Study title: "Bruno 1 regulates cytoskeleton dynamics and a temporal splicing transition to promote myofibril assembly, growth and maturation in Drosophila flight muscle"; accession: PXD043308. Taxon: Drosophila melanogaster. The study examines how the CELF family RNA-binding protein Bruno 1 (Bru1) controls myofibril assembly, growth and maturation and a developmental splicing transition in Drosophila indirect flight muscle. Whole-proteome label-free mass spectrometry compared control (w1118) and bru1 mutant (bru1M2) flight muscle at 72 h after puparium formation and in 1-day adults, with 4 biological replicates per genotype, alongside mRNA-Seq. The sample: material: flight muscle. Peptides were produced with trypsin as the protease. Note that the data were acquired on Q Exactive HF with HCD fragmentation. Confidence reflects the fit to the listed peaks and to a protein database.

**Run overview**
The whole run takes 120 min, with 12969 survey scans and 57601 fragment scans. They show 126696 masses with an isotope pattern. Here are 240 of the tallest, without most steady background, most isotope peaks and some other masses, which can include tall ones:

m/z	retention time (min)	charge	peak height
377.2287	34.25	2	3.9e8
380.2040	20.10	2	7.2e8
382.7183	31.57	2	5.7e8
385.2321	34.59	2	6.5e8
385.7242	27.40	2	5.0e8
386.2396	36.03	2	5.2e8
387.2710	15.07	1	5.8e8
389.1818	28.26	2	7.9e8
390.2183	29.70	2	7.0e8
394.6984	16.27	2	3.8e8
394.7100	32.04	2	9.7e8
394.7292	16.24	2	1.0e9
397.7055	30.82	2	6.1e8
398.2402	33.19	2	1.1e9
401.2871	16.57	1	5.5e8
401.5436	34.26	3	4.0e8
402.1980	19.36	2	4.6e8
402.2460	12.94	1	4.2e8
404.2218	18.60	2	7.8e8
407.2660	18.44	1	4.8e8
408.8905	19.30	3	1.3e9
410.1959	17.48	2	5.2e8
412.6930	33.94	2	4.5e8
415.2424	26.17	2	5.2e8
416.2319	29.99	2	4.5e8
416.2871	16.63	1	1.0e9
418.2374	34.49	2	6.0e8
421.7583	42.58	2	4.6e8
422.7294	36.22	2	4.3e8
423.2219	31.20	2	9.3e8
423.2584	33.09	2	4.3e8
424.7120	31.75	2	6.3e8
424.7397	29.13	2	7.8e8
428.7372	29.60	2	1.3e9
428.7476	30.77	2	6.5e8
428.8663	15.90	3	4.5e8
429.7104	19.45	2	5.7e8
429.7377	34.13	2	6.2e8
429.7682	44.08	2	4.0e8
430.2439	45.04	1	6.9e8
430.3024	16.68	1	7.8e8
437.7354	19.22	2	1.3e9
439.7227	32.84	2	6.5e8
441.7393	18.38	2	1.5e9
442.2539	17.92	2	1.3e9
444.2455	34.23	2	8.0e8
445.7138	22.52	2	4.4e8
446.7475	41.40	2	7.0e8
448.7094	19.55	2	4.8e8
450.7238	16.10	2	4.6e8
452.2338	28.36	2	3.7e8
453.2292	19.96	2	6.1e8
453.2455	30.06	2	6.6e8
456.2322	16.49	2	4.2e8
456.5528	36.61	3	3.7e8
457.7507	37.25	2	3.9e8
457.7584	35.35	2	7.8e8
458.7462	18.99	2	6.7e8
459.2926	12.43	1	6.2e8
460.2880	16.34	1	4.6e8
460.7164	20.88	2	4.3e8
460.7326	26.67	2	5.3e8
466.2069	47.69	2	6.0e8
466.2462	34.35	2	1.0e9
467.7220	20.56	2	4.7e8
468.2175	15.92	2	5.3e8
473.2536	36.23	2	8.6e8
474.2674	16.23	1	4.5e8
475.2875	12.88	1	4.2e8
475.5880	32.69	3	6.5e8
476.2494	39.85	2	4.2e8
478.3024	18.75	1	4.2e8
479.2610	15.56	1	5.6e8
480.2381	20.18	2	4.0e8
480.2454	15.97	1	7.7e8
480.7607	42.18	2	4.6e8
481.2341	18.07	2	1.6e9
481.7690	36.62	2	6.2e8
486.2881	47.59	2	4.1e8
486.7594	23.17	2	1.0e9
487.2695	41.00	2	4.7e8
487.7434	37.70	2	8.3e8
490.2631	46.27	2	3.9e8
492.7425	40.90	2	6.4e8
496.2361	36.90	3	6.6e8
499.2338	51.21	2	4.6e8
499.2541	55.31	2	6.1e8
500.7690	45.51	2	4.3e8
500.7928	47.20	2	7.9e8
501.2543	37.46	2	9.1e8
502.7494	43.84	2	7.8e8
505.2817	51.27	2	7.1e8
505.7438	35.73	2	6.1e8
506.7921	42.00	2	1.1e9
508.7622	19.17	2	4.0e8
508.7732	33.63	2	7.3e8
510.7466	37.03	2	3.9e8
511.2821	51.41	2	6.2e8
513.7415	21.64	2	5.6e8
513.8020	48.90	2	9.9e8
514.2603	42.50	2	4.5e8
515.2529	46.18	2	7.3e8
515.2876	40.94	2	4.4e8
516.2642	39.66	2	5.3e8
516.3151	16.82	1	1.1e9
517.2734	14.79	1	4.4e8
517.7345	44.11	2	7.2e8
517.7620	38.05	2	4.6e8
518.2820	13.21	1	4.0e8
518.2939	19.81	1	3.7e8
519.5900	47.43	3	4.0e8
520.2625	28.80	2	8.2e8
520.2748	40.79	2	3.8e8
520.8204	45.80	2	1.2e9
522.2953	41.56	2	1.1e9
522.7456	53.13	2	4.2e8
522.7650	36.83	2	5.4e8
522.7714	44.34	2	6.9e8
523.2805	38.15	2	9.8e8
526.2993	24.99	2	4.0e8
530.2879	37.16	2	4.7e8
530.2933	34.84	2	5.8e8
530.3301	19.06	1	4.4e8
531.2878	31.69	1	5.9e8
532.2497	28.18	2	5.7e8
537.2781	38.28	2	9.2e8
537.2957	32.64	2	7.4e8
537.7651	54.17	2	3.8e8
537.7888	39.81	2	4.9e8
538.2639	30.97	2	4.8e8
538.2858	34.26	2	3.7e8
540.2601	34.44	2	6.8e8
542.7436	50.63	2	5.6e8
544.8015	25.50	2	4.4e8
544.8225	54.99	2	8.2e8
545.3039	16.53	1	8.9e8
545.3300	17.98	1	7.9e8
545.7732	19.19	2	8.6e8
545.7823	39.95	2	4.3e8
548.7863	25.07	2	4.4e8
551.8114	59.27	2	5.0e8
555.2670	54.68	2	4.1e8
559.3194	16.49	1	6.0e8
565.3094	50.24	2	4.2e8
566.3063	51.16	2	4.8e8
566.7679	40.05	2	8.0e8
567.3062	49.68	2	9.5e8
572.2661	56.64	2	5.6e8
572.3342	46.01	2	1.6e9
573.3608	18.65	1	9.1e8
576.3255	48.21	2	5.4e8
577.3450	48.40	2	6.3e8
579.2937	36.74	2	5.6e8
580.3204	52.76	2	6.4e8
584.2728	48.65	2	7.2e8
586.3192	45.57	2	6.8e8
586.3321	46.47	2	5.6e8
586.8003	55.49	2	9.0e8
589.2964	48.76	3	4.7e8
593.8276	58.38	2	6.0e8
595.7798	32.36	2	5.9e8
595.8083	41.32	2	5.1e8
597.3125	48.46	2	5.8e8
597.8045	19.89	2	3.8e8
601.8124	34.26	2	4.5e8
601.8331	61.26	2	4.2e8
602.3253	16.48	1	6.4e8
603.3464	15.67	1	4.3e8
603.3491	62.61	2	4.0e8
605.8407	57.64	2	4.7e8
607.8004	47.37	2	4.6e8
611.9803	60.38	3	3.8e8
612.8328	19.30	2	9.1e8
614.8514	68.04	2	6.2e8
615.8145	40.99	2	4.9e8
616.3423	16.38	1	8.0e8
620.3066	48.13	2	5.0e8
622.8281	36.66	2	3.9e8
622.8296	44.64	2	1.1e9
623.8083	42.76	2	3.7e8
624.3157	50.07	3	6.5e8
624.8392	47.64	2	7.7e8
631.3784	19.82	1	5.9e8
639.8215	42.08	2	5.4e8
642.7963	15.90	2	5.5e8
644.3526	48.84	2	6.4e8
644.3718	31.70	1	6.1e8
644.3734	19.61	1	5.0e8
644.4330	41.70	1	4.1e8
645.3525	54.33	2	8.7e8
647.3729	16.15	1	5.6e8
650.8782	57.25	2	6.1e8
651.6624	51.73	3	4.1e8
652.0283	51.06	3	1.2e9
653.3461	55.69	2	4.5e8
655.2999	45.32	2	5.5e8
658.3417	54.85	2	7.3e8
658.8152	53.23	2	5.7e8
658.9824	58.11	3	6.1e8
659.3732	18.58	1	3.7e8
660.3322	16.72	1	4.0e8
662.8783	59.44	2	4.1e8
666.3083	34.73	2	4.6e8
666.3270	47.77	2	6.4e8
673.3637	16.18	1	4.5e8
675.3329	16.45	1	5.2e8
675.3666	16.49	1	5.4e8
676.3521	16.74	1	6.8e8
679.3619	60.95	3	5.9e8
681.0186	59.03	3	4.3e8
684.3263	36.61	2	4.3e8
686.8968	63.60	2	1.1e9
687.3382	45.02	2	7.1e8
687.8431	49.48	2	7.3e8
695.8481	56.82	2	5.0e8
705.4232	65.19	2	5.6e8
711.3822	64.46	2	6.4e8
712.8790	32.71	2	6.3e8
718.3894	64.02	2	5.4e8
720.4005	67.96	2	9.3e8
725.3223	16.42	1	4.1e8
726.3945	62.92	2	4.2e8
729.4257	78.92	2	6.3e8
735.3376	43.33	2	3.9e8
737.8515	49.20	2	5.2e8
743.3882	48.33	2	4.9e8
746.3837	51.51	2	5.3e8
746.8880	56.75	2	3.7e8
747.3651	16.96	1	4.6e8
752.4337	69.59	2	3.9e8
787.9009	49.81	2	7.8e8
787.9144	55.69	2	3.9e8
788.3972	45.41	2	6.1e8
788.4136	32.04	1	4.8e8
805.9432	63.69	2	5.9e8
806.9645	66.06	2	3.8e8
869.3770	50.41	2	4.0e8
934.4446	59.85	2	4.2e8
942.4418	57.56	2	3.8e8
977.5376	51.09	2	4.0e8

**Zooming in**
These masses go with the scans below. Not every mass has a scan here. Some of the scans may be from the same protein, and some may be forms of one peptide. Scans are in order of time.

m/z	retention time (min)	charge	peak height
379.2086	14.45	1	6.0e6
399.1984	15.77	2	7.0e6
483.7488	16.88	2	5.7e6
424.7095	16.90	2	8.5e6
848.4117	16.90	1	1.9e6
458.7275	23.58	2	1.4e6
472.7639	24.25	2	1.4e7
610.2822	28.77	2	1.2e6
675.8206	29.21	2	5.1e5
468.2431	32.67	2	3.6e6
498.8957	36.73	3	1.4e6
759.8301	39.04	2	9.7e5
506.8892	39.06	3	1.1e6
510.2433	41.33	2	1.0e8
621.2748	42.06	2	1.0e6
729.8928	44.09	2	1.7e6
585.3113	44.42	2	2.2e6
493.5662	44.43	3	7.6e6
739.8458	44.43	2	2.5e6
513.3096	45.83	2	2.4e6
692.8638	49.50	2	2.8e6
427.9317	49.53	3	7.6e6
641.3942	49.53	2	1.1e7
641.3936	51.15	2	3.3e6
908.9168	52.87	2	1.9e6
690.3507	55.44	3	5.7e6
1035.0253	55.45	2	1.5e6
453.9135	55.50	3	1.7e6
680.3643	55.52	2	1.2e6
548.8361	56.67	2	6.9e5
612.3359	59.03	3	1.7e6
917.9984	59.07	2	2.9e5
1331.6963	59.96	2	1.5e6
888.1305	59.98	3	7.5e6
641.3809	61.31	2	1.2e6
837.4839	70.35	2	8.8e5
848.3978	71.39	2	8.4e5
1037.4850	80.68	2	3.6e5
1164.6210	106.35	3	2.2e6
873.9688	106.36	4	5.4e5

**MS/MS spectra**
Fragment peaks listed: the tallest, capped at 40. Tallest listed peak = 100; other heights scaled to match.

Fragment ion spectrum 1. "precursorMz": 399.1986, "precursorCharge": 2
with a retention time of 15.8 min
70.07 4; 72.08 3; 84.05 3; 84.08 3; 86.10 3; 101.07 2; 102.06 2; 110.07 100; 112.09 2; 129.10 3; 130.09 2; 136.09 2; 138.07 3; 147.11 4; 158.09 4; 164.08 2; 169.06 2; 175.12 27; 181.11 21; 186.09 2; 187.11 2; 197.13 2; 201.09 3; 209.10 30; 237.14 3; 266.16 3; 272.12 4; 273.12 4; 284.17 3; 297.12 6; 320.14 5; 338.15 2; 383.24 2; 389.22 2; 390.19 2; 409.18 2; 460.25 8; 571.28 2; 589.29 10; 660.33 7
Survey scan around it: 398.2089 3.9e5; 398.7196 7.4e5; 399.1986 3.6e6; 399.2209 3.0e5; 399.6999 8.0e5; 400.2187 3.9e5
Best candidate: HAEAVDR, secure
Protein: SD22712p (CG5377, Q8MRU8)
Assigned peaks:
y1	175.12
y3	389.22
y4	460.25
y5	589.29
y6	660.33
b2	209.10
b3	338.15
b4	409.18
y1-NH3	158.09
y2-NH3	273.12
y5-H2O	571.28
b3-H2O	320.14
a2	181.11
precursor-H2O^2	390.19
internal AE	201.09
internal AEA	272.12
immonium V	72.08
immonium E-H2O	84.05
immonium E	102.06
immonium H	110.07
immonium R-NH3	112.09

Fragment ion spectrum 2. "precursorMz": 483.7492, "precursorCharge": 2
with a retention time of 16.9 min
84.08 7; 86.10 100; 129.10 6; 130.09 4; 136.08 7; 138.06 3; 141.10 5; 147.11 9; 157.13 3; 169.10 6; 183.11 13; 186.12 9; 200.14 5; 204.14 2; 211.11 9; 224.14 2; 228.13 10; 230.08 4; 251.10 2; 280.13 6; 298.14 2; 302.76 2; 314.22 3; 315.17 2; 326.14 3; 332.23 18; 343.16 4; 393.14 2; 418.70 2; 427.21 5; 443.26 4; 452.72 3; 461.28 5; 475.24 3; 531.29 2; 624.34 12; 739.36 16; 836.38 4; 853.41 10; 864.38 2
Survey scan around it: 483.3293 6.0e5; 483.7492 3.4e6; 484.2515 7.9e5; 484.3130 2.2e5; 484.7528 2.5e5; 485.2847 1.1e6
Best candidate: LNDYEK(cam)K, favoured
Protein: Malate dehydrogenase, mitochondrial (Mdh2, Q9VEB1), if the peptide is right
Assigned peaks:
y1	147.11
y2	332.23
y3	461.28
y4	624.34
y5	739.36
y6	853.41
y6^2	427.21
b2	228.13
y1-H2O	129.10
y1-NH3	130.09
y2-H2O	314.22
y3-H2O	443.26
y6-NH3	836.38
y6-NH3^2	418.70
b2-NH3	211.11
b3-NH3	326.14
a2	200.14
a3	315.17
precursor-NH3^2	475.24
internal ND	230.08
internal NDY	393.14
immonium K-NH3	84.08
immonium L/I	86.10
immonium Y	136.08

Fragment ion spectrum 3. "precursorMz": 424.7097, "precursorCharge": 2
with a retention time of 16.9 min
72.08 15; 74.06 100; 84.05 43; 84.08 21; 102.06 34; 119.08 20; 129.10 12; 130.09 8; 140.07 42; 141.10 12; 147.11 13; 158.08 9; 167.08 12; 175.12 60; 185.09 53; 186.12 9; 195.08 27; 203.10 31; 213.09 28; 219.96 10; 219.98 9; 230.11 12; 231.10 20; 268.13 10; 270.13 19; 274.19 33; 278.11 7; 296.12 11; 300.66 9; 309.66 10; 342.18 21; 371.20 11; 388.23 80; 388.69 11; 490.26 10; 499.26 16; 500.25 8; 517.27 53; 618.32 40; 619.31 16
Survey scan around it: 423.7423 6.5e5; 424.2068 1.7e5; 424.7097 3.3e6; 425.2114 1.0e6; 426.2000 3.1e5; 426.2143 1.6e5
Best candidate: ETTENVR, secure
Protein: Polymerase (DNA-directed), delta interacting protein 2, isoform B (POLDIP2, Q8IPQ6)
Assigned peaks:
y1	175.12
y2	274.19
y3	388.23
y4	517.27
y5	618.32
y5^2	309.66
b2	231.10
y3-NH3	371.20
y4-H2O	499.26
y4-NH3	500.25
y5-H2O^2	300.66
b2-H2O	213.09
a1	102.06
a2	203.10
immonium V	72.08
immonium T	74.06
immonium E-H2O	84.05

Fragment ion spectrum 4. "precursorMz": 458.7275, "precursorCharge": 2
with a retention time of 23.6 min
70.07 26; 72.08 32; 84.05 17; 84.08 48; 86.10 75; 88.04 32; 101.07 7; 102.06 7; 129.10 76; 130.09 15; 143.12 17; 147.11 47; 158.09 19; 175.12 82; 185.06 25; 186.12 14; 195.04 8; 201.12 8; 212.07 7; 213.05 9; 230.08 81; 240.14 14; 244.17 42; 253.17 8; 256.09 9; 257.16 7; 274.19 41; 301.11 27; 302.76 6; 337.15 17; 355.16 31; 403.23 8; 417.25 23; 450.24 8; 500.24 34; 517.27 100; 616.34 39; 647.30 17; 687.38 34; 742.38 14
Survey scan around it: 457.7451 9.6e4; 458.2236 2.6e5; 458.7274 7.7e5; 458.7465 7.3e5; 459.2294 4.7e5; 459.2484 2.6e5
Best candidate: DNAVNEVR, secure
Protein: polyribonucleotide nucleotidyltransferase (PNPase, Q5U1D1)
Assigned peaks:
y1	175.12
y2	274.19
y3	403.23
y4	517.27
y5	616.34
y6	687.38
b2	230.08
b3	301.11
y1-NH3	158.09
y2-NH3	257.16
y4-NH3	500.24
b2-H2O	212.07
b2-NH3	213.05
a1	88.04
immonium V	72.08
immonium E-H2O	84.05
immonium E	102.06

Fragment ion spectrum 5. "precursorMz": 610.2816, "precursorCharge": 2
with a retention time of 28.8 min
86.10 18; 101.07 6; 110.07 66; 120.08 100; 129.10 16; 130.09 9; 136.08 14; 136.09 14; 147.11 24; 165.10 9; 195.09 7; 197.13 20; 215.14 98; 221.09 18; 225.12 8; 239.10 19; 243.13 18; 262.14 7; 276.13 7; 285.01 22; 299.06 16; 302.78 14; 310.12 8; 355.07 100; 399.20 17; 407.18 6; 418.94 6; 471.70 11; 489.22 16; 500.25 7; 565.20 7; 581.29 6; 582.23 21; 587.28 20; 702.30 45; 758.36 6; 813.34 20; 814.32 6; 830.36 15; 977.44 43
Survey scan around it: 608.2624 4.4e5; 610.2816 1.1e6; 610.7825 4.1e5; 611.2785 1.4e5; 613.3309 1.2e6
Best candidate: EIFQDSTHDK, secure
Protein: polyribonucleotide nucleotidyltransferase (PNPase, Q5U1D1)
Assigned peaks:
y1	147.11
y2	262.14
y3	399.20
y4	500.25
y5	587.28
y6	702.30
y7	830.36
y8	977.44
y8^2	489.22
b2	243.13
y1-H2O	129.10
y1-NH3	130.09
y7-NH3	813.34
y7-NH3^2	407.18
b2-H2O	225.12
a2	215.14
internal FQ	276.13
immonium L/I	86.10
immonium Q	101.07
immonium H	110.07
immonium F	120.08

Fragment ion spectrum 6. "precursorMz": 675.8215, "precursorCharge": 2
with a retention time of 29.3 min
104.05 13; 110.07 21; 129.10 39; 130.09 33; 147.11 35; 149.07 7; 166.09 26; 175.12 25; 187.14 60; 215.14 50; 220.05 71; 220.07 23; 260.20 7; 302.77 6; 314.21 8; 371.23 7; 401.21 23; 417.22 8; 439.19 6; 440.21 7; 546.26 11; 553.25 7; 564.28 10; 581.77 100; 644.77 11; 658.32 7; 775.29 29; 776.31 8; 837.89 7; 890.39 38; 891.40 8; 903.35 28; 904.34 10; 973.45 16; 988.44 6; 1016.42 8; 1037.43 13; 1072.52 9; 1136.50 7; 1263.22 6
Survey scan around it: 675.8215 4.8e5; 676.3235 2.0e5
Best candidate: TLVM(ox)NTEENQR, secure
Protein: FI18012p1 (Dmel\CG4984, E1JGK3)
Assigned peaks:
y1	175.12
y3	417.22
y4	546.26
y7	890.39
y8	1037.43
y9	1136.50
b2	215.14
b3	314.21
b6-H2O	658.32
a2	187.14
immonium M	104.05

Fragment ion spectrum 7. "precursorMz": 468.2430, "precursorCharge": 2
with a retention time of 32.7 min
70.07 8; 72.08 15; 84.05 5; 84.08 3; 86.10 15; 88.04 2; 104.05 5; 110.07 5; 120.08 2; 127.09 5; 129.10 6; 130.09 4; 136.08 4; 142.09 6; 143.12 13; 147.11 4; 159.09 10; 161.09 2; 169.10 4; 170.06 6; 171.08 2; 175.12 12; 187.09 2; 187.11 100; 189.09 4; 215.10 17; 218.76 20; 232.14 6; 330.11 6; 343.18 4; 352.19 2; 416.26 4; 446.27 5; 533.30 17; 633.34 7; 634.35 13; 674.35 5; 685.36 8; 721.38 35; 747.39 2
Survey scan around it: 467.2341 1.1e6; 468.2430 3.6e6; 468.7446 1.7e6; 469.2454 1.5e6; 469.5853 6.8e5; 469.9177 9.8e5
Best candidate: DVSTSTIGR, secure
Protein: FI18012p1 (Dmel\CG4984, E1JGK3)
Assigned peaks:
y1	175.12
y2	232.14
y4	446.27
y5	533.30
y6	634.35
y7	721.38
b2	215.10
y7-H2O^2	352.19
a1	88.04
a2	187.11
internal ST-CO	161.09
internal ST-H2O	171.08
internal ST	189.09
immonium V	72.08
immonium L/I	86.10

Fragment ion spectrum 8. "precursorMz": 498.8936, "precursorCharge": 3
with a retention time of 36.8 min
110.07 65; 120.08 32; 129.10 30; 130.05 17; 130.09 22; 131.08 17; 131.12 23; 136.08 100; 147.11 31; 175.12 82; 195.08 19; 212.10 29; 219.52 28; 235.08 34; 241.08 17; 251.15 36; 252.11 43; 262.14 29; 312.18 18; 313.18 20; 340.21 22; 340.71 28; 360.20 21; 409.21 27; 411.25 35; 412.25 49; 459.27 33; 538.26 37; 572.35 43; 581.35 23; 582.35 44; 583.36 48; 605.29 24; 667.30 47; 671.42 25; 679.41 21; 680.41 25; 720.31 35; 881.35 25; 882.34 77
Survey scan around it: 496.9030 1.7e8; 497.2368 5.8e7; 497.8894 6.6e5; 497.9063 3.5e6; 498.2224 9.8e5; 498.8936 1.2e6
Best candidate: NHPWLDM(ox)SDVHK, uncertain
Protein: Polymerase (DNA-directed), delta interacting protein 2, isoform B (POLDIP2, Q8IPQ6), if the peptide is right
Assigned peaks:
y1	147.11
b2	252.11
y1-H2O	129.10
y1-NH3	130.09
b2-NH3	235.08
immonium H	110.07

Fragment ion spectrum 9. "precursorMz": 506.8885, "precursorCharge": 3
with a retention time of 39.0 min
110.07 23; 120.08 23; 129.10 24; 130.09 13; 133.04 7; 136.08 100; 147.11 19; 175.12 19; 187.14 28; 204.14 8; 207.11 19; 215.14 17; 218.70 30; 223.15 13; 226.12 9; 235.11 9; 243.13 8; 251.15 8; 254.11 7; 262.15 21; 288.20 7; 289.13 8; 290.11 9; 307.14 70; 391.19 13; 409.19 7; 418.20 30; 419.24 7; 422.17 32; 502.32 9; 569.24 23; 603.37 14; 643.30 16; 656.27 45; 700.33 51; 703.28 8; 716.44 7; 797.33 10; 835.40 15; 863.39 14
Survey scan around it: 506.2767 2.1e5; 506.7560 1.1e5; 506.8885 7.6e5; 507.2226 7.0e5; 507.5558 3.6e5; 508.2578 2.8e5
Best candidate: LEREDGYSFDC(cam)K, secure
Protein: Polymerase (DNA-directed), delta interacting protein 2, isoform B (POLDIP2, Q8IPQ6)
Assigned peaks:
y1	147.11
y2	307.14
y3	422.17
y4	569.24
y5	656.27
y11^2	703.28
b2	243.13
b5	643.30
b6	700.33
b7	863.39
y1-H2O	129.10
y1-NH3	130.09
y2-H2O	289.13
y2-NH3	290.11
a2	215.14
a7	835.40
internal SF-CO	207.11
internal SF	235.11
immonium F	120.08
immonium C(cam)	133.04
immonium Y	136.08

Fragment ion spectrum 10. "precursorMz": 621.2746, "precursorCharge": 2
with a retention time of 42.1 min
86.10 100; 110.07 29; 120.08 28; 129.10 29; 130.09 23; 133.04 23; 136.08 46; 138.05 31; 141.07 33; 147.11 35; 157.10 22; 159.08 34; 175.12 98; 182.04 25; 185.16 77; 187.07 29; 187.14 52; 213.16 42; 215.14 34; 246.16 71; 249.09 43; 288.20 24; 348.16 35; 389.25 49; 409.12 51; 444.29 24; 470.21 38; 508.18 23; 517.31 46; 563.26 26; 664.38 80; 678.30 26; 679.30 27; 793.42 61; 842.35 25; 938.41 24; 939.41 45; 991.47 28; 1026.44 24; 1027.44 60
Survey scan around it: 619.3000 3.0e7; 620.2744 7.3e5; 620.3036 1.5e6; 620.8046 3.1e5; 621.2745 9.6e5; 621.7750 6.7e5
Best candidate: GEDM(ox)EFQTLR, secure
Protein: FI18012p1 (Dmel\CG4984, E1JGK3)
Assigned peaks:
y1	175.12
y2	288.20
y3	389.25
y4	517.31
y5	664.38
y6	793.42
b2	187.07
a2	159.08
immonium L/I	86.10
immonium F	120.08

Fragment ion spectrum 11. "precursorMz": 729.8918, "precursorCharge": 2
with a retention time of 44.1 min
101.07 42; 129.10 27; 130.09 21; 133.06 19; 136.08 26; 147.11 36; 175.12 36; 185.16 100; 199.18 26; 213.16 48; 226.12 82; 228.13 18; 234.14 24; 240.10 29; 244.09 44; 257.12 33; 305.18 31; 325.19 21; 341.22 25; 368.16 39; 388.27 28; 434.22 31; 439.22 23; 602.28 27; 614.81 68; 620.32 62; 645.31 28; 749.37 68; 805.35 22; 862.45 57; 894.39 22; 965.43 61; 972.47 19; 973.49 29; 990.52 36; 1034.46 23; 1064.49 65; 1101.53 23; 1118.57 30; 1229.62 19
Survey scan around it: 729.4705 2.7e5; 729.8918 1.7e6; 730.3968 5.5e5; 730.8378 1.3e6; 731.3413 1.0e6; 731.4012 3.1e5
Best candidate: LVQQQLESVEASK, secure
Protein: LD18447p (mRF1, Q9VK20)
Assigned peaks:
y1	147.11
y2	234.14
y3	305.18
y4	434.22
y6	620.32
y7	749.37
y8	862.45
y9	990.52
y10	1118.57
b2	213.16
b3	341.22
y1-H2O	129.10
y1-NH3	130.09
y9-NH3	973.49
y11-H2O^2	614.81
a2	185.16
internal VQ	228.13
internal QQ	257.12
immonium Q	101.07
Probably co-isolated: GNPQVAYEYYEK [z=2] - y3 439.22, y4 602.28, y6 894.39, y7 965.43, y8 1064.49

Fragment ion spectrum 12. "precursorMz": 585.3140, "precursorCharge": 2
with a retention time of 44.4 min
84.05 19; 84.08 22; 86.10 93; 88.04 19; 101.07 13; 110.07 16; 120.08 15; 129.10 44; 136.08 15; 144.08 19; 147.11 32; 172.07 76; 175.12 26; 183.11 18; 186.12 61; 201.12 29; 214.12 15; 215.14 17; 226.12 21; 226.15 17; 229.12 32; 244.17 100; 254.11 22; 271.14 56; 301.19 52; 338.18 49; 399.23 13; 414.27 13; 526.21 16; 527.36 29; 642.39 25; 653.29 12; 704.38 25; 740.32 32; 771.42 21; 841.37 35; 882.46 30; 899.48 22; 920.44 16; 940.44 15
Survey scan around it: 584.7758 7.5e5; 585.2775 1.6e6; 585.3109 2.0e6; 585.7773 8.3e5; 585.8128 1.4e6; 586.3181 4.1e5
Best candidate: NGVQEN(deam)LGLPK, secure
Protein: Malate dehydrogenase, mitochondrial (Mdh2, Q9VEB1)
Assigned peaks:
y1	147.11
y2	244.17
y4	414.27
y5	527.36
y6	642.39
y7	771.42
y8	899.48
b2	172.07
b3	271.14
y1-H2O	129.10
y2-H2O	226.15
y8-NH3	882.46
b3-NH3	254.11
a2	144.08
internal N(deam)L-CO	201.12
internal N(deam)L	229.12
immonium E-H2O	84.05
immonium K-NH3	84.08
immonium L/I	86.10
immonium Q	101.07

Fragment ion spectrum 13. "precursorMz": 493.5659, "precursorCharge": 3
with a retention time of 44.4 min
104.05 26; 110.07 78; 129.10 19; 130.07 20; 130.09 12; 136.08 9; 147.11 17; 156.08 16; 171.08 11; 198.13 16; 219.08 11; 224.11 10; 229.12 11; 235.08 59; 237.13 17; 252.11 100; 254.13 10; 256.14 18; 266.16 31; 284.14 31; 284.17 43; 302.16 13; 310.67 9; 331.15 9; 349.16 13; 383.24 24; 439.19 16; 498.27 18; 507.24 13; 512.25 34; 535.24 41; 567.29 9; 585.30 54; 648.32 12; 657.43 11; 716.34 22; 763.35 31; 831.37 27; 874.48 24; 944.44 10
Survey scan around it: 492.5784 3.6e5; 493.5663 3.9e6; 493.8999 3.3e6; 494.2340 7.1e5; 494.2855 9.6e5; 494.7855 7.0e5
Best candidate: NHPWLDMSDVHK, secure
Protein: Polymerase (DNA-directed), delta interacting protein 2, isoform B (POLDIP2, Q8IPQ6)
Assigned peaks:
y1	147.11
y2	284.17
y3	383.24
y4	498.27
y5	585.30
y6	716.34
y7	831.37
y8	944.44
b2	252.11
b3	349.16
b4	535.24
b5	648.32
b6	763.35
y1-H2O	129.10
y1-NH3	130.09
y2-H2O	266.16
y5-H2O	567.29
b2-NH3	235.08
b3-H2O	331.15
a2	224.11
a4	507.24
internal MS	219.08
internal LD	229.12
internal VH	237.13
internal PW-CO	256.14
internal PW	284.14
internal SDVH	439.19
internal PWLD	512.25
immonium M	104.05
immonium H	110.07

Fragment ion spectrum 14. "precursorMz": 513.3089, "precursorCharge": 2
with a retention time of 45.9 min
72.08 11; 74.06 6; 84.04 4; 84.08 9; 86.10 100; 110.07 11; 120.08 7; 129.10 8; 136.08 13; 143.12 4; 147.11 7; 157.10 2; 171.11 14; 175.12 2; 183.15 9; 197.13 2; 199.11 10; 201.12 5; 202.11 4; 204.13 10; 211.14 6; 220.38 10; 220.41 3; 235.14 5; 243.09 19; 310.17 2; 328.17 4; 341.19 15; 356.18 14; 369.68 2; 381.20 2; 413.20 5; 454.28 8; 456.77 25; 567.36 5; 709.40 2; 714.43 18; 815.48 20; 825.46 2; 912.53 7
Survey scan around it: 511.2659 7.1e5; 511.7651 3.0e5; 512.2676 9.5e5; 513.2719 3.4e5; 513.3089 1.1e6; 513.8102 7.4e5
Best candidate: IPTFILHGK, secure
Protein: SD22712p (CG5377, Q8MRU8)
Assigned peaks:
y1	147.11
y2	204.13
y3	341.19
y4	454.28
y5	567.36
y6	714.43
y7	815.48
y8	912.53
y8^2	456.77
b2	211.14
y1-H2O	129.10
a2	183.15
internal PT-CO	171.11
internal PT	199.11
internal PTFILH	709.40
immonium T	74.06
immonium K-NH3	84.08
immonium L/I	86.10
immonium H	110.07
immonium F	120.08

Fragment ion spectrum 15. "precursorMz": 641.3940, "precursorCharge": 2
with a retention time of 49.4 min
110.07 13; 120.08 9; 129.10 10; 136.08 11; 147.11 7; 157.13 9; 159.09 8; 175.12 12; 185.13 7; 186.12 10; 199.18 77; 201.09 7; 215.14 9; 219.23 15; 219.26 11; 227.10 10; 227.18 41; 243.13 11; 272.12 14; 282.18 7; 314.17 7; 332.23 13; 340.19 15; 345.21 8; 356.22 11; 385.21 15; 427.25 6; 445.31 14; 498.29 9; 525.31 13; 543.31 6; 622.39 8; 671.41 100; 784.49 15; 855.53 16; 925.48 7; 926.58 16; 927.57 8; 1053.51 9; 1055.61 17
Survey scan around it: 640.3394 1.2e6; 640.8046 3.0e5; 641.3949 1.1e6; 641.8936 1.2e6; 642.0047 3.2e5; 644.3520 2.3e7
Best candidate: LLEAAIPELK(cam)K, probable
Protein: Malate dehydrogenase, mitochondrial (Mdh2, Q9VEB1)
Assigned peaks:
y1	147.11
y2	332.23
y3	445.31
y5	671.41
y6	784.49
y7	855.53
y8	926.58
y9	1055.61
b2	227.18
b3	356.22
b4	427.25
b5	498.29
y1-H2O	129.10
a2	199.18
internal AI-CO	157.13
internal AI	185.13
internal EA	201.09
internal LE-CO	215.14
internal PE	227.10
internal LE	243.13
internal EAA	272.12
internal AIP	282.18
internal LEA	314.17
internal IPE	340.19
internal LEAA	385.21
internal PELK(cam)	525.31

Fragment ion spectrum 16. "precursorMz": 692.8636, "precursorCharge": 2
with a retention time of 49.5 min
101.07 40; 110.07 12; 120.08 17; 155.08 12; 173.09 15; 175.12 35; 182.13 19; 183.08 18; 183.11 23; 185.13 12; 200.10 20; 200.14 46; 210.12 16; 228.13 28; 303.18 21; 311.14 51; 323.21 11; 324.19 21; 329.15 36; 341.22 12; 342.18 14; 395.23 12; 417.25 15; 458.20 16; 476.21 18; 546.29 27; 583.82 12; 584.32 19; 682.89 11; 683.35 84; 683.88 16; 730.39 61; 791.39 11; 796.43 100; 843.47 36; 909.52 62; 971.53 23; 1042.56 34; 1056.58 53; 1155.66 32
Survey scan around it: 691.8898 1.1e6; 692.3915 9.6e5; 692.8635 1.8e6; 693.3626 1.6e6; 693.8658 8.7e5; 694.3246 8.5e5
Best candidate: EAQFIIHEIER, secure
Protein: polyribonucleotide nucleotidyltransferase (PNPase, Q5U1D1)
Assigned peaks:
y1	175.12
y3	417.25
y4	546.29
y5	683.35
y5^2	342.18
y6	796.43
y7	909.52
y8	1056.58
b3	329.15
b4	476.21
y9-H2O^2	583.82
y9-NH3^2	584.32
b2-H2O	183.08
b3-H2O	311.14
b4-H2O	458.20
a2	173.09
internal AQ	200.10
immonium Q	101.07
immonium H	110.07
immonium F	120.08
Probably co-isolated: QVLAQIGQIEQR [z=2] - b2 228.13, y2 303.18, b3 341.22, y6 730.39, y7 843.47, y8 971.53, y9 1042.56, y10 1155.66

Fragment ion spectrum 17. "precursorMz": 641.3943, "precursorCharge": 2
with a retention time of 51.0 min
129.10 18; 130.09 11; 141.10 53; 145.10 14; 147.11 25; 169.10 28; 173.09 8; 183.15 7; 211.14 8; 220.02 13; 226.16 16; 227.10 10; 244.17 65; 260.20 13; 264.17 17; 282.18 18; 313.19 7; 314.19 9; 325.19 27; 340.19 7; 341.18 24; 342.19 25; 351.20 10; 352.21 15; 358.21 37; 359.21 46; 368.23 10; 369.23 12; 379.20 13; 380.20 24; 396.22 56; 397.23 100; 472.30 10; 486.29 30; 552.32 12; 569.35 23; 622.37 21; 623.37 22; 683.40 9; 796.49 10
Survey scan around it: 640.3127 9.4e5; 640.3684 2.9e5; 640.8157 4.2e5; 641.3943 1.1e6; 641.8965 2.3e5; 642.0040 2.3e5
Best candidate: K(cam)LLEAAIPELK, outside chance
Protein: Malate dehydrogenase, mitochondrial (Mdh2, Q9VEB1), if the peptide is right
Assigned peaks:
y1	147.11
y2	260.20
y4	486.29
b6	683.40
b7	796.49
y1-H2O	129.10
y1-NH3	130.09
b2-NH3	282.18

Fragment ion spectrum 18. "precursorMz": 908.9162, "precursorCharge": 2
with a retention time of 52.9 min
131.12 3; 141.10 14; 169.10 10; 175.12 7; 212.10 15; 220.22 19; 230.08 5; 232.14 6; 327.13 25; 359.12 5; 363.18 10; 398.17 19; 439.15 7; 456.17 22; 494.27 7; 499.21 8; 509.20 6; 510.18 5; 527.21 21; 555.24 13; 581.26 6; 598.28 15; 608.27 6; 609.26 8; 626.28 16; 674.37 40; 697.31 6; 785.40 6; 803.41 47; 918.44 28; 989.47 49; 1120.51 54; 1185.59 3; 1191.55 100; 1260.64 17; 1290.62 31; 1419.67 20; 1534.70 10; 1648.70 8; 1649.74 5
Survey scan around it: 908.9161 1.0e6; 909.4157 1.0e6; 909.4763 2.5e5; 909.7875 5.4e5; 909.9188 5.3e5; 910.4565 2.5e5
Best candidate: APNDEVAMADEPTIMGR, secure
Protein: FI18012p1 (Dmel\CG4984, E1JGK3)
Assigned peaks:
y1	175.12
y2	232.14
y3	363.18
y6	674.37
y7	803.41
y8	918.44
y9	989.47
y10	1120.51
y11	1191.55
y12	1290.62
y13	1419.67
y14	1534.70
b2	169.10
b4	398.17
b5	527.21
b6	626.28
b7	697.31
y7-H2O	785.40
b5-H2O	509.20
b5-NH3	510.18
b6-H2O	608.27
a2	141.10
a5	499.21
a6	598.28
internal PN	212.10
internal ND	230.08
internal PND	327.13
internal NDE	359.12
internal PNDE	456.17
internal PNDEV	555.24

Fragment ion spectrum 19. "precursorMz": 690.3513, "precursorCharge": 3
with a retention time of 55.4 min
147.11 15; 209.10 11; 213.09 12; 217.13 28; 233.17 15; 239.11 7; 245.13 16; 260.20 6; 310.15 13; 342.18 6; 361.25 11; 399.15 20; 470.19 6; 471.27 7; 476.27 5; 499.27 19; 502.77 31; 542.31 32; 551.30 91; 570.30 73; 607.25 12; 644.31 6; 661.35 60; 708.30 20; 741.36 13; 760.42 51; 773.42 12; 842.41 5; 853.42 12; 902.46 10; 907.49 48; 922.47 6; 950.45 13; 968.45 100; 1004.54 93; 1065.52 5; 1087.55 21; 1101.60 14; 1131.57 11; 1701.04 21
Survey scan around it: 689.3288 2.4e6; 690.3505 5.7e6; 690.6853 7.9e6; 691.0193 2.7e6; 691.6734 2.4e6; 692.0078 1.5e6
Best candidate: FLTHAPDADPPFVGQDTLK, secure
Protein: Polymerase (DNA-directed), delta interacting protein 2, isoform B (POLDIP2, Q8IPQ6)
Assigned peaks:
y1	147.11
y2	260.20
y3	361.25
y4	476.27
y6	661.35
y7	760.42
y8	907.49
y9	1004.54
y9^2	502.77
y10	1101.60
y10^2	551.30
b4	499.27
b5	570.30
b8	853.42
b9	968.45
b9-H2O	950.45
a2	233.17
a4	471.27
a5	542.31
internal HA	209.10
internal PD	213.09
internal PF-CO	217.13
internal TH	239.11
internal PF	245.13
internal THA	310.15
internal PPF	342.18
internal PDAD	399.15
internal PFVGQD	644.31

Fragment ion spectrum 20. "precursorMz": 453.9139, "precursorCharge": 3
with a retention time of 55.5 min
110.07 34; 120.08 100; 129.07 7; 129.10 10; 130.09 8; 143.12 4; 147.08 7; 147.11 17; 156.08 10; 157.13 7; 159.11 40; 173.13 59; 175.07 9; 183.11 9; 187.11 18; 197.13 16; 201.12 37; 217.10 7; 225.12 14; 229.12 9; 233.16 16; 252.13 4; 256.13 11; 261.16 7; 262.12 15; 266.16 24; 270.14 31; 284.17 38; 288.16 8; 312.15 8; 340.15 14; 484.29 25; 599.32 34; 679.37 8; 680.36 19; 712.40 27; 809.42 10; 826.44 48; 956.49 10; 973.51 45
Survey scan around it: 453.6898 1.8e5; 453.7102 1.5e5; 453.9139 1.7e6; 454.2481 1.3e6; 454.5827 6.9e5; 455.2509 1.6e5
Best candidate: VSSLFNLDSLHK, secure
Protein: Isoform A of Disks large 1 tumor suppressor protein (dlg1, P31007-3) (or a close relative)
Assigned peaks:
y1	147.11
y2	284.17
y4	484.29
y5	599.32
y6	712.40
y7	826.44
y8	973.51
b2	187.11
y1-H2O	129.10
y1-NH3	130.09
y2-H2O	266.16
y7-NH3	809.42
y8-NH3	956.49
b3-H2O	256.13
a2	159.11
internal SS-CO	147.08
internal SL-CO	173.13
internal SS	175.07
internal SL-H2O	183.11
internal SL	201.12
internal LD	229.12
internal LF-CO	233.16
internal LF	261.16
internal FN	262.12
internal SSL-H2O	270.14
internal SSL	288.16
immonium H	110.07
immonium F	120.08

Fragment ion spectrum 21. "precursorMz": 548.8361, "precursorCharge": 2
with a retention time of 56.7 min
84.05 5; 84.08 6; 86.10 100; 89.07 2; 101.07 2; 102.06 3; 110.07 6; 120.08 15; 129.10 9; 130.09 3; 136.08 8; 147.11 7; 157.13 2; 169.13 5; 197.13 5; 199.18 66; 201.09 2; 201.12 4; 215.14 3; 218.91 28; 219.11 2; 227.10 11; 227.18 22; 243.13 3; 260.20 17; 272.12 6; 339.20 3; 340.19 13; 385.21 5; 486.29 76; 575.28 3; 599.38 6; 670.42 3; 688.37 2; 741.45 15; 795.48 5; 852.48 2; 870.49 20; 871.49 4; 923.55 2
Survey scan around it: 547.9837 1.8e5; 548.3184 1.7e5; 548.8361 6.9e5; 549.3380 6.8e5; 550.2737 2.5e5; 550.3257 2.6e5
Compared with scan 15, this peptide measures about 185.12 Da lighter. Shared peaks include that scan's b2 and y1. Moved by the same mass: that scan's y3 to 260.20 (y2 here), y5 to 486.29 (y4 here), y6 to 599.38 (y5 here), y7 to 670.42 (y6 here), y8 to 741.45 (y7 here).
Best candidate: LLEAAIPELK, secure
Protein: Malate dehydrogenase, mitochondrial (Mdh2, Q9VEB1)
Assigned peaks:
y1	147.11
y2	260.20
y4	486.29
y5	599.38
y6	670.42
y7	741.45
y8	870.49
b2	227.18
y1-H2O	129.10
y1-NH3	130.09
y8-H2O	852.48
a2	199.18
internal EA	201.09
internal LE-CO	215.14
internal PE	227.10
internal LE	243.13
internal EAA	272.12
internal IPE	340.19
internal LEAA	385.21
immonium E-H2O	84.05
immonium K-NH3	84.08
immonium L/I	86.10
immonium E	102.06

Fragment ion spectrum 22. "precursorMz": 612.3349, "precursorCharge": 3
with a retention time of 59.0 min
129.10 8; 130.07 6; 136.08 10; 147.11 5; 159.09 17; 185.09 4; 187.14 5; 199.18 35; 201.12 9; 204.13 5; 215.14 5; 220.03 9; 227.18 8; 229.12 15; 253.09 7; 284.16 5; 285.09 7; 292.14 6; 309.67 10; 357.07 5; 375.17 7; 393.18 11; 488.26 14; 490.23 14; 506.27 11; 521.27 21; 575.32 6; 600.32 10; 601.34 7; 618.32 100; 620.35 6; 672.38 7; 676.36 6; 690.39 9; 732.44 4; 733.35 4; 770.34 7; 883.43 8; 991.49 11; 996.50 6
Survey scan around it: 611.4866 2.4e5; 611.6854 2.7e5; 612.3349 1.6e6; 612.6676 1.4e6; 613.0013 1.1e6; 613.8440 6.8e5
Best candidate: LLPGHTIIAWDPPGYGK, probable
Protein: SD22712p (CG5377, Q8MRU8)
Assigned peaks:
y1	147.11
y2	204.13
y5	521.27
y6	618.32
y6^2	309.67
y7	733.35
b2	227.18
b7	732.44
y1-H2O	129.10
y11-NH3^2	600.32
b6-H2O	601.34
a2	199.18
internal TI-CO	187.14
internal TI	215.14
internal PGH	292.14
internal PGHTI	506.27
immonium Y	136.08
immonium W	159.09

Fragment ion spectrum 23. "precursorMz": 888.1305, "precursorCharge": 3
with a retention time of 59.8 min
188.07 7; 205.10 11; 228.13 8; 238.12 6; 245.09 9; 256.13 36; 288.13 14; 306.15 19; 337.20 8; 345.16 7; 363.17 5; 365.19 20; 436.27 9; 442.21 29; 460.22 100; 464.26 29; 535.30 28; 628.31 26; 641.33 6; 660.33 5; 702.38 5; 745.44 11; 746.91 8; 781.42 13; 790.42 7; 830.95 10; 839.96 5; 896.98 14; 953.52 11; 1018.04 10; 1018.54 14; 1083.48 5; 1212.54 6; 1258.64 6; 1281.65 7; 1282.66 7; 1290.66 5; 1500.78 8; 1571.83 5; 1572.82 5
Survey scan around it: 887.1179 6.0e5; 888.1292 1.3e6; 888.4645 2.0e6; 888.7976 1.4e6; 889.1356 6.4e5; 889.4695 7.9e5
Best candidate: GAVHVAPLPGHVQSAASVNLEPAPGTW, secure
Protein: RH70420p (CG7203, Q8MYS9)
Assigned peaks:
y1	205.10
y2	306.15
y3	363.17
y4	460.22
y6	628.31
b3	228.13
b4	365.19
b5	464.26
b6	535.30
b8	745.44
b16^2	746.91
b17^2	790.42
b18^2	839.96
b19^2	896.98
b20^2	953.52
b21^2	1018.04
y2-H2O	288.13
y3-H2O	345.16
y4-H2O	442.21
b15-H2O^2	702.38
b17-H2O^2	781.42
b18-H2O^2	830.95
a4	337.20
internal PGT-H2O	238.12
internal PGT	256.13
b21^2 13C	1018.54

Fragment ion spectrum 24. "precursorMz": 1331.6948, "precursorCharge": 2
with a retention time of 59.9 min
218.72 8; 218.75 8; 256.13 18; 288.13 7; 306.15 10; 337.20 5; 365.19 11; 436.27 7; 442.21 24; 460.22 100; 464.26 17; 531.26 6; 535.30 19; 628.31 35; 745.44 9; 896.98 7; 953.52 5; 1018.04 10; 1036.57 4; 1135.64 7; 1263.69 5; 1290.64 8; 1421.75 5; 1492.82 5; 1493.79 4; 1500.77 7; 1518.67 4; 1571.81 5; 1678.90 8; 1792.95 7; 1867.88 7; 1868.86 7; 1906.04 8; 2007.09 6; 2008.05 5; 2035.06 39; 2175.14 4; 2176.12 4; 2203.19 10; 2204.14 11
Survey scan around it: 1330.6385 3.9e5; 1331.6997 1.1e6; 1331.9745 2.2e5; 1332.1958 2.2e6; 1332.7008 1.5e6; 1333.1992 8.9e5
Same neutral mass as scan 23, at another charge and at about the same time. Recurring here: scan 23's b6, b8, b19^2, b20^2, b21^2, y2, y4 and y6.
Best candidate: GAVHVAPLPGHVQSAASVNLEPAPGTW, secure
Protein: RH70420p (CG7203, Q8MYS9)
Assigned peaks:
y2	306.15
y4	460.22
y5	531.26
y6	628.31
b4	365.19
b5	464.26
b6	535.30
b8	745.44
b11	1036.57
b12	1135.64
b13	1263.69
b15	1421.75
b16	1492.82
b18	1678.90
b19	1792.95
b19^2	896.98
b20	1906.04
b20^2	953.52
b21	2035.06
b21^2	1018.04
b23	2203.19
y2-H2O	288.13
y4-H2O	442.21
a4	337.20
a5	436.27
a21	2007.09
internal PGT	256.13

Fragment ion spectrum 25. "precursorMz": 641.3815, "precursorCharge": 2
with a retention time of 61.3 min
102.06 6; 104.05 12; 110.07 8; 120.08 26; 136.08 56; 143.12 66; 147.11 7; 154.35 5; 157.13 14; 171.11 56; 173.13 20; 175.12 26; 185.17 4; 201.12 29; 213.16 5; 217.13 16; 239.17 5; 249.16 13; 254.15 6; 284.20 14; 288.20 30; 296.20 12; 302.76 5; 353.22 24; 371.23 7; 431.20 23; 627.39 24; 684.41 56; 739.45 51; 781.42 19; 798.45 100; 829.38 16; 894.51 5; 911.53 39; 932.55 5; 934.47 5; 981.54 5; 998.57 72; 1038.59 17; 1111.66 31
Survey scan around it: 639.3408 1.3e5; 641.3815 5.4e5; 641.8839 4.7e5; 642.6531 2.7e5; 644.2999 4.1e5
Best candidate: AVLSLNGPLELR, secure
Protein: VhaAC45-related protein, isoform B (VhaAC45RP, Q0KHY8)
Assigned peaks:
y1	175.12
y2	288.20
y5	627.39
y6	684.41
y7	798.45
y8	911.53
y9	998.57
y10	1111.66
b2	171.11
b3	284.20
b4	371.23
y7-NH3	781.42
y8-NH3	894.51
y9-NH3	981.54
b4-H2O	353.22
a2	143.12
internal LS-CO	173.13
internal VL-CO	185.17
internal LS	201.12
internal VL	213.16
immonium E	102.06

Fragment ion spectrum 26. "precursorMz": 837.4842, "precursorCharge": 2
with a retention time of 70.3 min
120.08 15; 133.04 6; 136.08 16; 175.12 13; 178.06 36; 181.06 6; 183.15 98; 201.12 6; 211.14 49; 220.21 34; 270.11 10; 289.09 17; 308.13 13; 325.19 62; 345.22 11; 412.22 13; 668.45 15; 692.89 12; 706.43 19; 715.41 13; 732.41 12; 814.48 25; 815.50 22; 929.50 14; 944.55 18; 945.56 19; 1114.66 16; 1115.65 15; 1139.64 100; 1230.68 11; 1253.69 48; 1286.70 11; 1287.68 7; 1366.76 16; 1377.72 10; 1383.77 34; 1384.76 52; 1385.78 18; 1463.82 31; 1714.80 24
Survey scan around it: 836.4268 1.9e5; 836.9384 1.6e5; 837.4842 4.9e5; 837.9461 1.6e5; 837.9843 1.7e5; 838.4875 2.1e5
Best candidate: PIPINPLDVQGIIER, secure
Protein: FI18012p1 (Dmel\CG4984, E1JGK3)
Assigned peaks:
y1	175.12
y6	715.41
y7	814.48
y8	929.50
y10	1139.64
y11	1253.69
y12	1366.76
y13	1463.82
y13^2	732.41
b2	211.14
a2	183.15
internal PIN	325.19

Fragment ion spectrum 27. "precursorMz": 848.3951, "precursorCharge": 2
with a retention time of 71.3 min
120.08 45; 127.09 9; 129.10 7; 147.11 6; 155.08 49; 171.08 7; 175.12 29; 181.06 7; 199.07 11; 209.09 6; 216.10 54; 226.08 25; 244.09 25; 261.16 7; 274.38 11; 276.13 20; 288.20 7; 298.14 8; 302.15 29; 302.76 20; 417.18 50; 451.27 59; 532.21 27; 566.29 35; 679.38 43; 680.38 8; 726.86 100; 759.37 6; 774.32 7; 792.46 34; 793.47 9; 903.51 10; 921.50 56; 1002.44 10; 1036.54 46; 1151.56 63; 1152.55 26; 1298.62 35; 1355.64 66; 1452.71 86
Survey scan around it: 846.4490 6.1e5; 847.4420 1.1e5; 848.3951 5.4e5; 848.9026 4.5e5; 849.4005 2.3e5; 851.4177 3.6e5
Best candidate: NEPGFDDELLDYIR, secure
Protein: a variant or close relative of FI18012p1 (Dmel\CG4984, E1JGK3)
Assigned peaks:
y1	175.12
y2	288.20
y3	451.27
y4	566.29
y5	679.38
y6	792.46
y7	921.50
y8	1036.54
y9	1151.56
y10	1298.62
y11	1355.64
y12	1452.71
y12^2	726.86
b2	244.09
y7-H2O	903.51
b2-H2O	226.08
a2	216.10
internal PG-CO	127.09
internal PG	155.08
internal PGF	302.15
internal PGFD	417.18
internal PGFDD	532.21
immonium F	120.08

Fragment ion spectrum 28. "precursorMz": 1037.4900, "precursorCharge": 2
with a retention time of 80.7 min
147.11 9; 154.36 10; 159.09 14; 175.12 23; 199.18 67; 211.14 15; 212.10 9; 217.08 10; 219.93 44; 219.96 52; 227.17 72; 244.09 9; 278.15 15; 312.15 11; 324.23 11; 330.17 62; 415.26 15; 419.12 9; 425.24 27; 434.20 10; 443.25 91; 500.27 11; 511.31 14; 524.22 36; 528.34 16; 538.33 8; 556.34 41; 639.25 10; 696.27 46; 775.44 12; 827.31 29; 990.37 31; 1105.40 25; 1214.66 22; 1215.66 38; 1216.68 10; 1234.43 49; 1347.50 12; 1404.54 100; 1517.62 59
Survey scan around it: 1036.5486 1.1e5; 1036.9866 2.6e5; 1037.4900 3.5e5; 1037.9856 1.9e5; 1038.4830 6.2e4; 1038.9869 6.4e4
Best candidate: ILTDILGIEDYMGDMDMK as its M+1 isotope, secure
Protein: polyribonucleotide nucleotidyltransferase (PNPase, Q5U1D1)
Assigned peaks:
y1	147.11
y2	278.15
y4	524.22
y5	639.25
y6	696.27
y7	827.31
y8	990.37
y9	1105.40
y10	1234.43
y11	1347.50
y12	1404.54
y13	1517.62
b2	227.17
b4	443.25
b5	556.34
b4-H2O	425.24
b5-H2O	538.33
a2	199.18
a4	415.26
a5	528.34
internal TD	217.08
internal LTD-H2O	312.15
internal LTD	330.17
internal GDMD	419.12

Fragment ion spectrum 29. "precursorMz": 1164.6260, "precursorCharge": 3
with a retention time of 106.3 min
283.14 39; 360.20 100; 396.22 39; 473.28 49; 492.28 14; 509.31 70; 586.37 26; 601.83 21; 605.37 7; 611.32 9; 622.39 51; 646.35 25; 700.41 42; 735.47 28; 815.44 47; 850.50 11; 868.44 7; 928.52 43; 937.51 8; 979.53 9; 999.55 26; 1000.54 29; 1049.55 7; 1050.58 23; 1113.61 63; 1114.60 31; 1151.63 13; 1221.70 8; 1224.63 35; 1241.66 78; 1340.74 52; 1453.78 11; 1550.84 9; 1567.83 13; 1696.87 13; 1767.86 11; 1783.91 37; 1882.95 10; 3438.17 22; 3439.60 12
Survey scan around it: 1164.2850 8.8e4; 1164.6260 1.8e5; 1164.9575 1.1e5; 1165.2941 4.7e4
Best candidate: NPAILILDEATSALDAVSENLVQNALDNLIQGR as its M+1 isotope, secure
Protein: LD18126p (EG:171D11.2, Q8SWW9)
Assigned peaks:
y3	360.20
y4	473.28
y5	586.37
y6	700.41
y7	815.44
y8	928.52
y9	999.55
y10	1113.61
y11	1241.66
y12	1340.74
y13	1453.78
y14	1567.83
y15	1696.87
y16	1783.91
b3	283.14
b4	396.22
b5	509.31
b6	622.39
b7	735.47
b8	850.50
b9	979.53
b10	1050.58
b11	1151.63
y11-NH3	1224.63
y14-NH3	1550.84
b5-NH3	492.28
b6-NH3	605.37

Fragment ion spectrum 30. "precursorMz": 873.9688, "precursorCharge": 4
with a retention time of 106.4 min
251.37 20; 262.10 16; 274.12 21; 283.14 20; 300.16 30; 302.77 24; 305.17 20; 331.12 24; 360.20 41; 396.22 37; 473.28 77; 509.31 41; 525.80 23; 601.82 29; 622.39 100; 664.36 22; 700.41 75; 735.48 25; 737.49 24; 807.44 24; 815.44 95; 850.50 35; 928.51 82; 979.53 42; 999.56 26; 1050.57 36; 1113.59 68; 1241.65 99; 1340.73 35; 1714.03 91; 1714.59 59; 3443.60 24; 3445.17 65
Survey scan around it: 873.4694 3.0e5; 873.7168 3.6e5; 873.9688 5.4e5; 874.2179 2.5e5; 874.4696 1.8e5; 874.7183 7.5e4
Best candidate: NPAILILDEATSALDAVSENLVQNALDNLIQGR as its M+2 isotope, probable
Protein: LD18126p (EG:171D11.2, Q8SWW9)
Assigned peaks:
y3	360.20
y4	473.28
y6	700.41
y7	815.44
y8	928.51
y9	999.56
y10	1113.59
y11	1241.65
y12	1340.73
b3	283.14
b4	396.22
b5	509.31
b6	622.39
b7	735.48
b8	850.50
b9	979.53
b10	1050.57
internal ALD	300.16
internal SEN	331.12

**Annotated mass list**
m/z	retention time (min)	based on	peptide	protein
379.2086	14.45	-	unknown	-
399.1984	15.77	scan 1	HAEAVDR	SD22712p (Q8MRU8)
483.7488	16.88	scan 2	LNDYEK(cam)K (uncertain)	Mdh2, if the peptide is right
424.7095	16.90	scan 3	ETTENVR	POLDIP2
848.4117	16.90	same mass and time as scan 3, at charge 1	ETTENVR	POLDIP2
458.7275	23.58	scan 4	DNAVNEVR	PNPase
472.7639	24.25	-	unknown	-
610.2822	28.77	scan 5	EIFQDSTHDK	PNPase
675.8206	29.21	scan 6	TLVM(ox)NTEENQR	FI18012p1 (E1JGK3)
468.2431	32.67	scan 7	DVSTSTIGR	FI18012p1 (E1JGK3)
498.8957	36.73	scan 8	NHPWLDM(ox)SDVHK (uncertain)	POLDIP2, if the peptide is right
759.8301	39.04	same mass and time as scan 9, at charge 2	LEREDGYSFDC(cam)K	POLDIP2
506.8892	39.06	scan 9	LEREDGYSFDC(cam)K	POLDIP2
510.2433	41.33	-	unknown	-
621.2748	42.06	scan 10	GEDM(ox)EFQTLR	FI18012p1 (E1JGK3)
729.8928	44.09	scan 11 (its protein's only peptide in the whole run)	LVQQQLESVEASK	mRF1 (rests on one peptide)
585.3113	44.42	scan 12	NGVQEN(deam)LGLPK	Mdh2
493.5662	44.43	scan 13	NHPWLDMSDVHK	POLDIP2
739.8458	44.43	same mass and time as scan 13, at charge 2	NHPWLDMSDVHK	POLDIP2
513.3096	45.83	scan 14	IPTFILHGK	SD22712p (Q8MRU8)
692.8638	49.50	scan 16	EAQFIIHEIER	PNPase
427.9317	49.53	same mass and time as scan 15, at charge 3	LLEAAIPELK(cam)K	Mdh2
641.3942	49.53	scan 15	LLEAAIPELK(cam)K	Mdh2
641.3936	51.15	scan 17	K(cam)LLEAAIPELK (only a guess)	Mdh2, if the peptide is right
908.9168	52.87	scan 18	APNDEVAMADEPTIMGR	FI18012p1 (E1JGK3)
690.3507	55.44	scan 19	FLTHAPDADPPFVGQDTLK	POLDIP2
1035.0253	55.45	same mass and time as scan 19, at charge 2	FLTHAPDADPPFVGQDTLK	POLDIP2
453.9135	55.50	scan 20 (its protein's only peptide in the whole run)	VSSLFNLDSLHK	dlg1 (or a close relative) (rests on one peptide)
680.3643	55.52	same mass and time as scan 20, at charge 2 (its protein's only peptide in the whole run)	VSSLFNLDSLHK	dlg1 (or a close relative) (rests on one peptide)
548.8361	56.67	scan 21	LLEAAIPELK	Mdh2
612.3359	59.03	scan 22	LLPGHTIIAWDPPGYGK	SD22712p (Q8MRU8)
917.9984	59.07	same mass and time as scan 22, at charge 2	LLPGHTIIAWDPPGYGK	SD22712p (Q8MRU8)
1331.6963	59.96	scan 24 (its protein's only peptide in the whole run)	GAVHVAPLPGHVQSAASVNLEPAPGTW	RH70420p (Q8MYS9) (rests on one peptide)
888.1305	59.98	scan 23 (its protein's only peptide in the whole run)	GAVHVAPLPGHVQSAASVNLEPAPGTW	RH70420p (Q8MYS9) (rests on one peptide)
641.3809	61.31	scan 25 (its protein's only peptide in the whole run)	AVLSLNGPLELR	VhaAC45RP (rests on one peptide)
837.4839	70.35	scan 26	PIPINPLDVQGIIER	FI18012p1 (E1JGK3)
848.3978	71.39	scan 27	NEPGFDDELLDYIR	a variant or close relative of FI18012p1 (E1JGK3)
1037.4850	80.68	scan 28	ILTDILGIEDYMGDMDMK as its M+1 isotope	PNPase
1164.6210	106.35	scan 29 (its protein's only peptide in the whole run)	NPAILILDEATSALDAVSENLVQNALDNLIQGR as its M+1 isotope	EG:171D11.2 (rests on one peptide)
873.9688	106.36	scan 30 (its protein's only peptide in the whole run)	NPAILILDEATSALDAVSENLVQNALDNLIQGR as its M+2 isotope	EG:171D11.2 (rests on one peptide)

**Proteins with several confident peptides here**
- Scans 1, 14 and 22: 3 peptides of SD22712p (CG5377, Q8MRU8). These scans cover residues 69-85, 136-142 and 218-226 of its 278 residues.
- Scans 3, 9, 13 and 19: 4 peptides of Polymerase (DNA-directed), delta interacting protein 2, isoform B (POLDIP2, Q8IPQ6). These scans cover residues 252-270, 276-294 and 388-399 of its 431 residues. Scan 8 may belong here too.
- Scans 4, 5, 16 and 28: 4 peptides of polyribonucleotide nucleotidyltransferase (PNPase, Q5U1D1). These scans cover residues 248-258, 294-303, 307-314 and 528-545 of its 771 residues.
- Scans 6, 7, 10, 18, 26 and 27: 6 peptides of FI18012p1 (Dmel\CG4984, E1JGK3) or of its close relatives.
- Scans 12, 15 and 21: 3 peptides of Malate dehydrogenase, mitochondrial (Mdh2, Q9VEB1). These scans cover residues 297-307 and 315-325 of its 336 residues. Scans 2 and 17 may belong here too.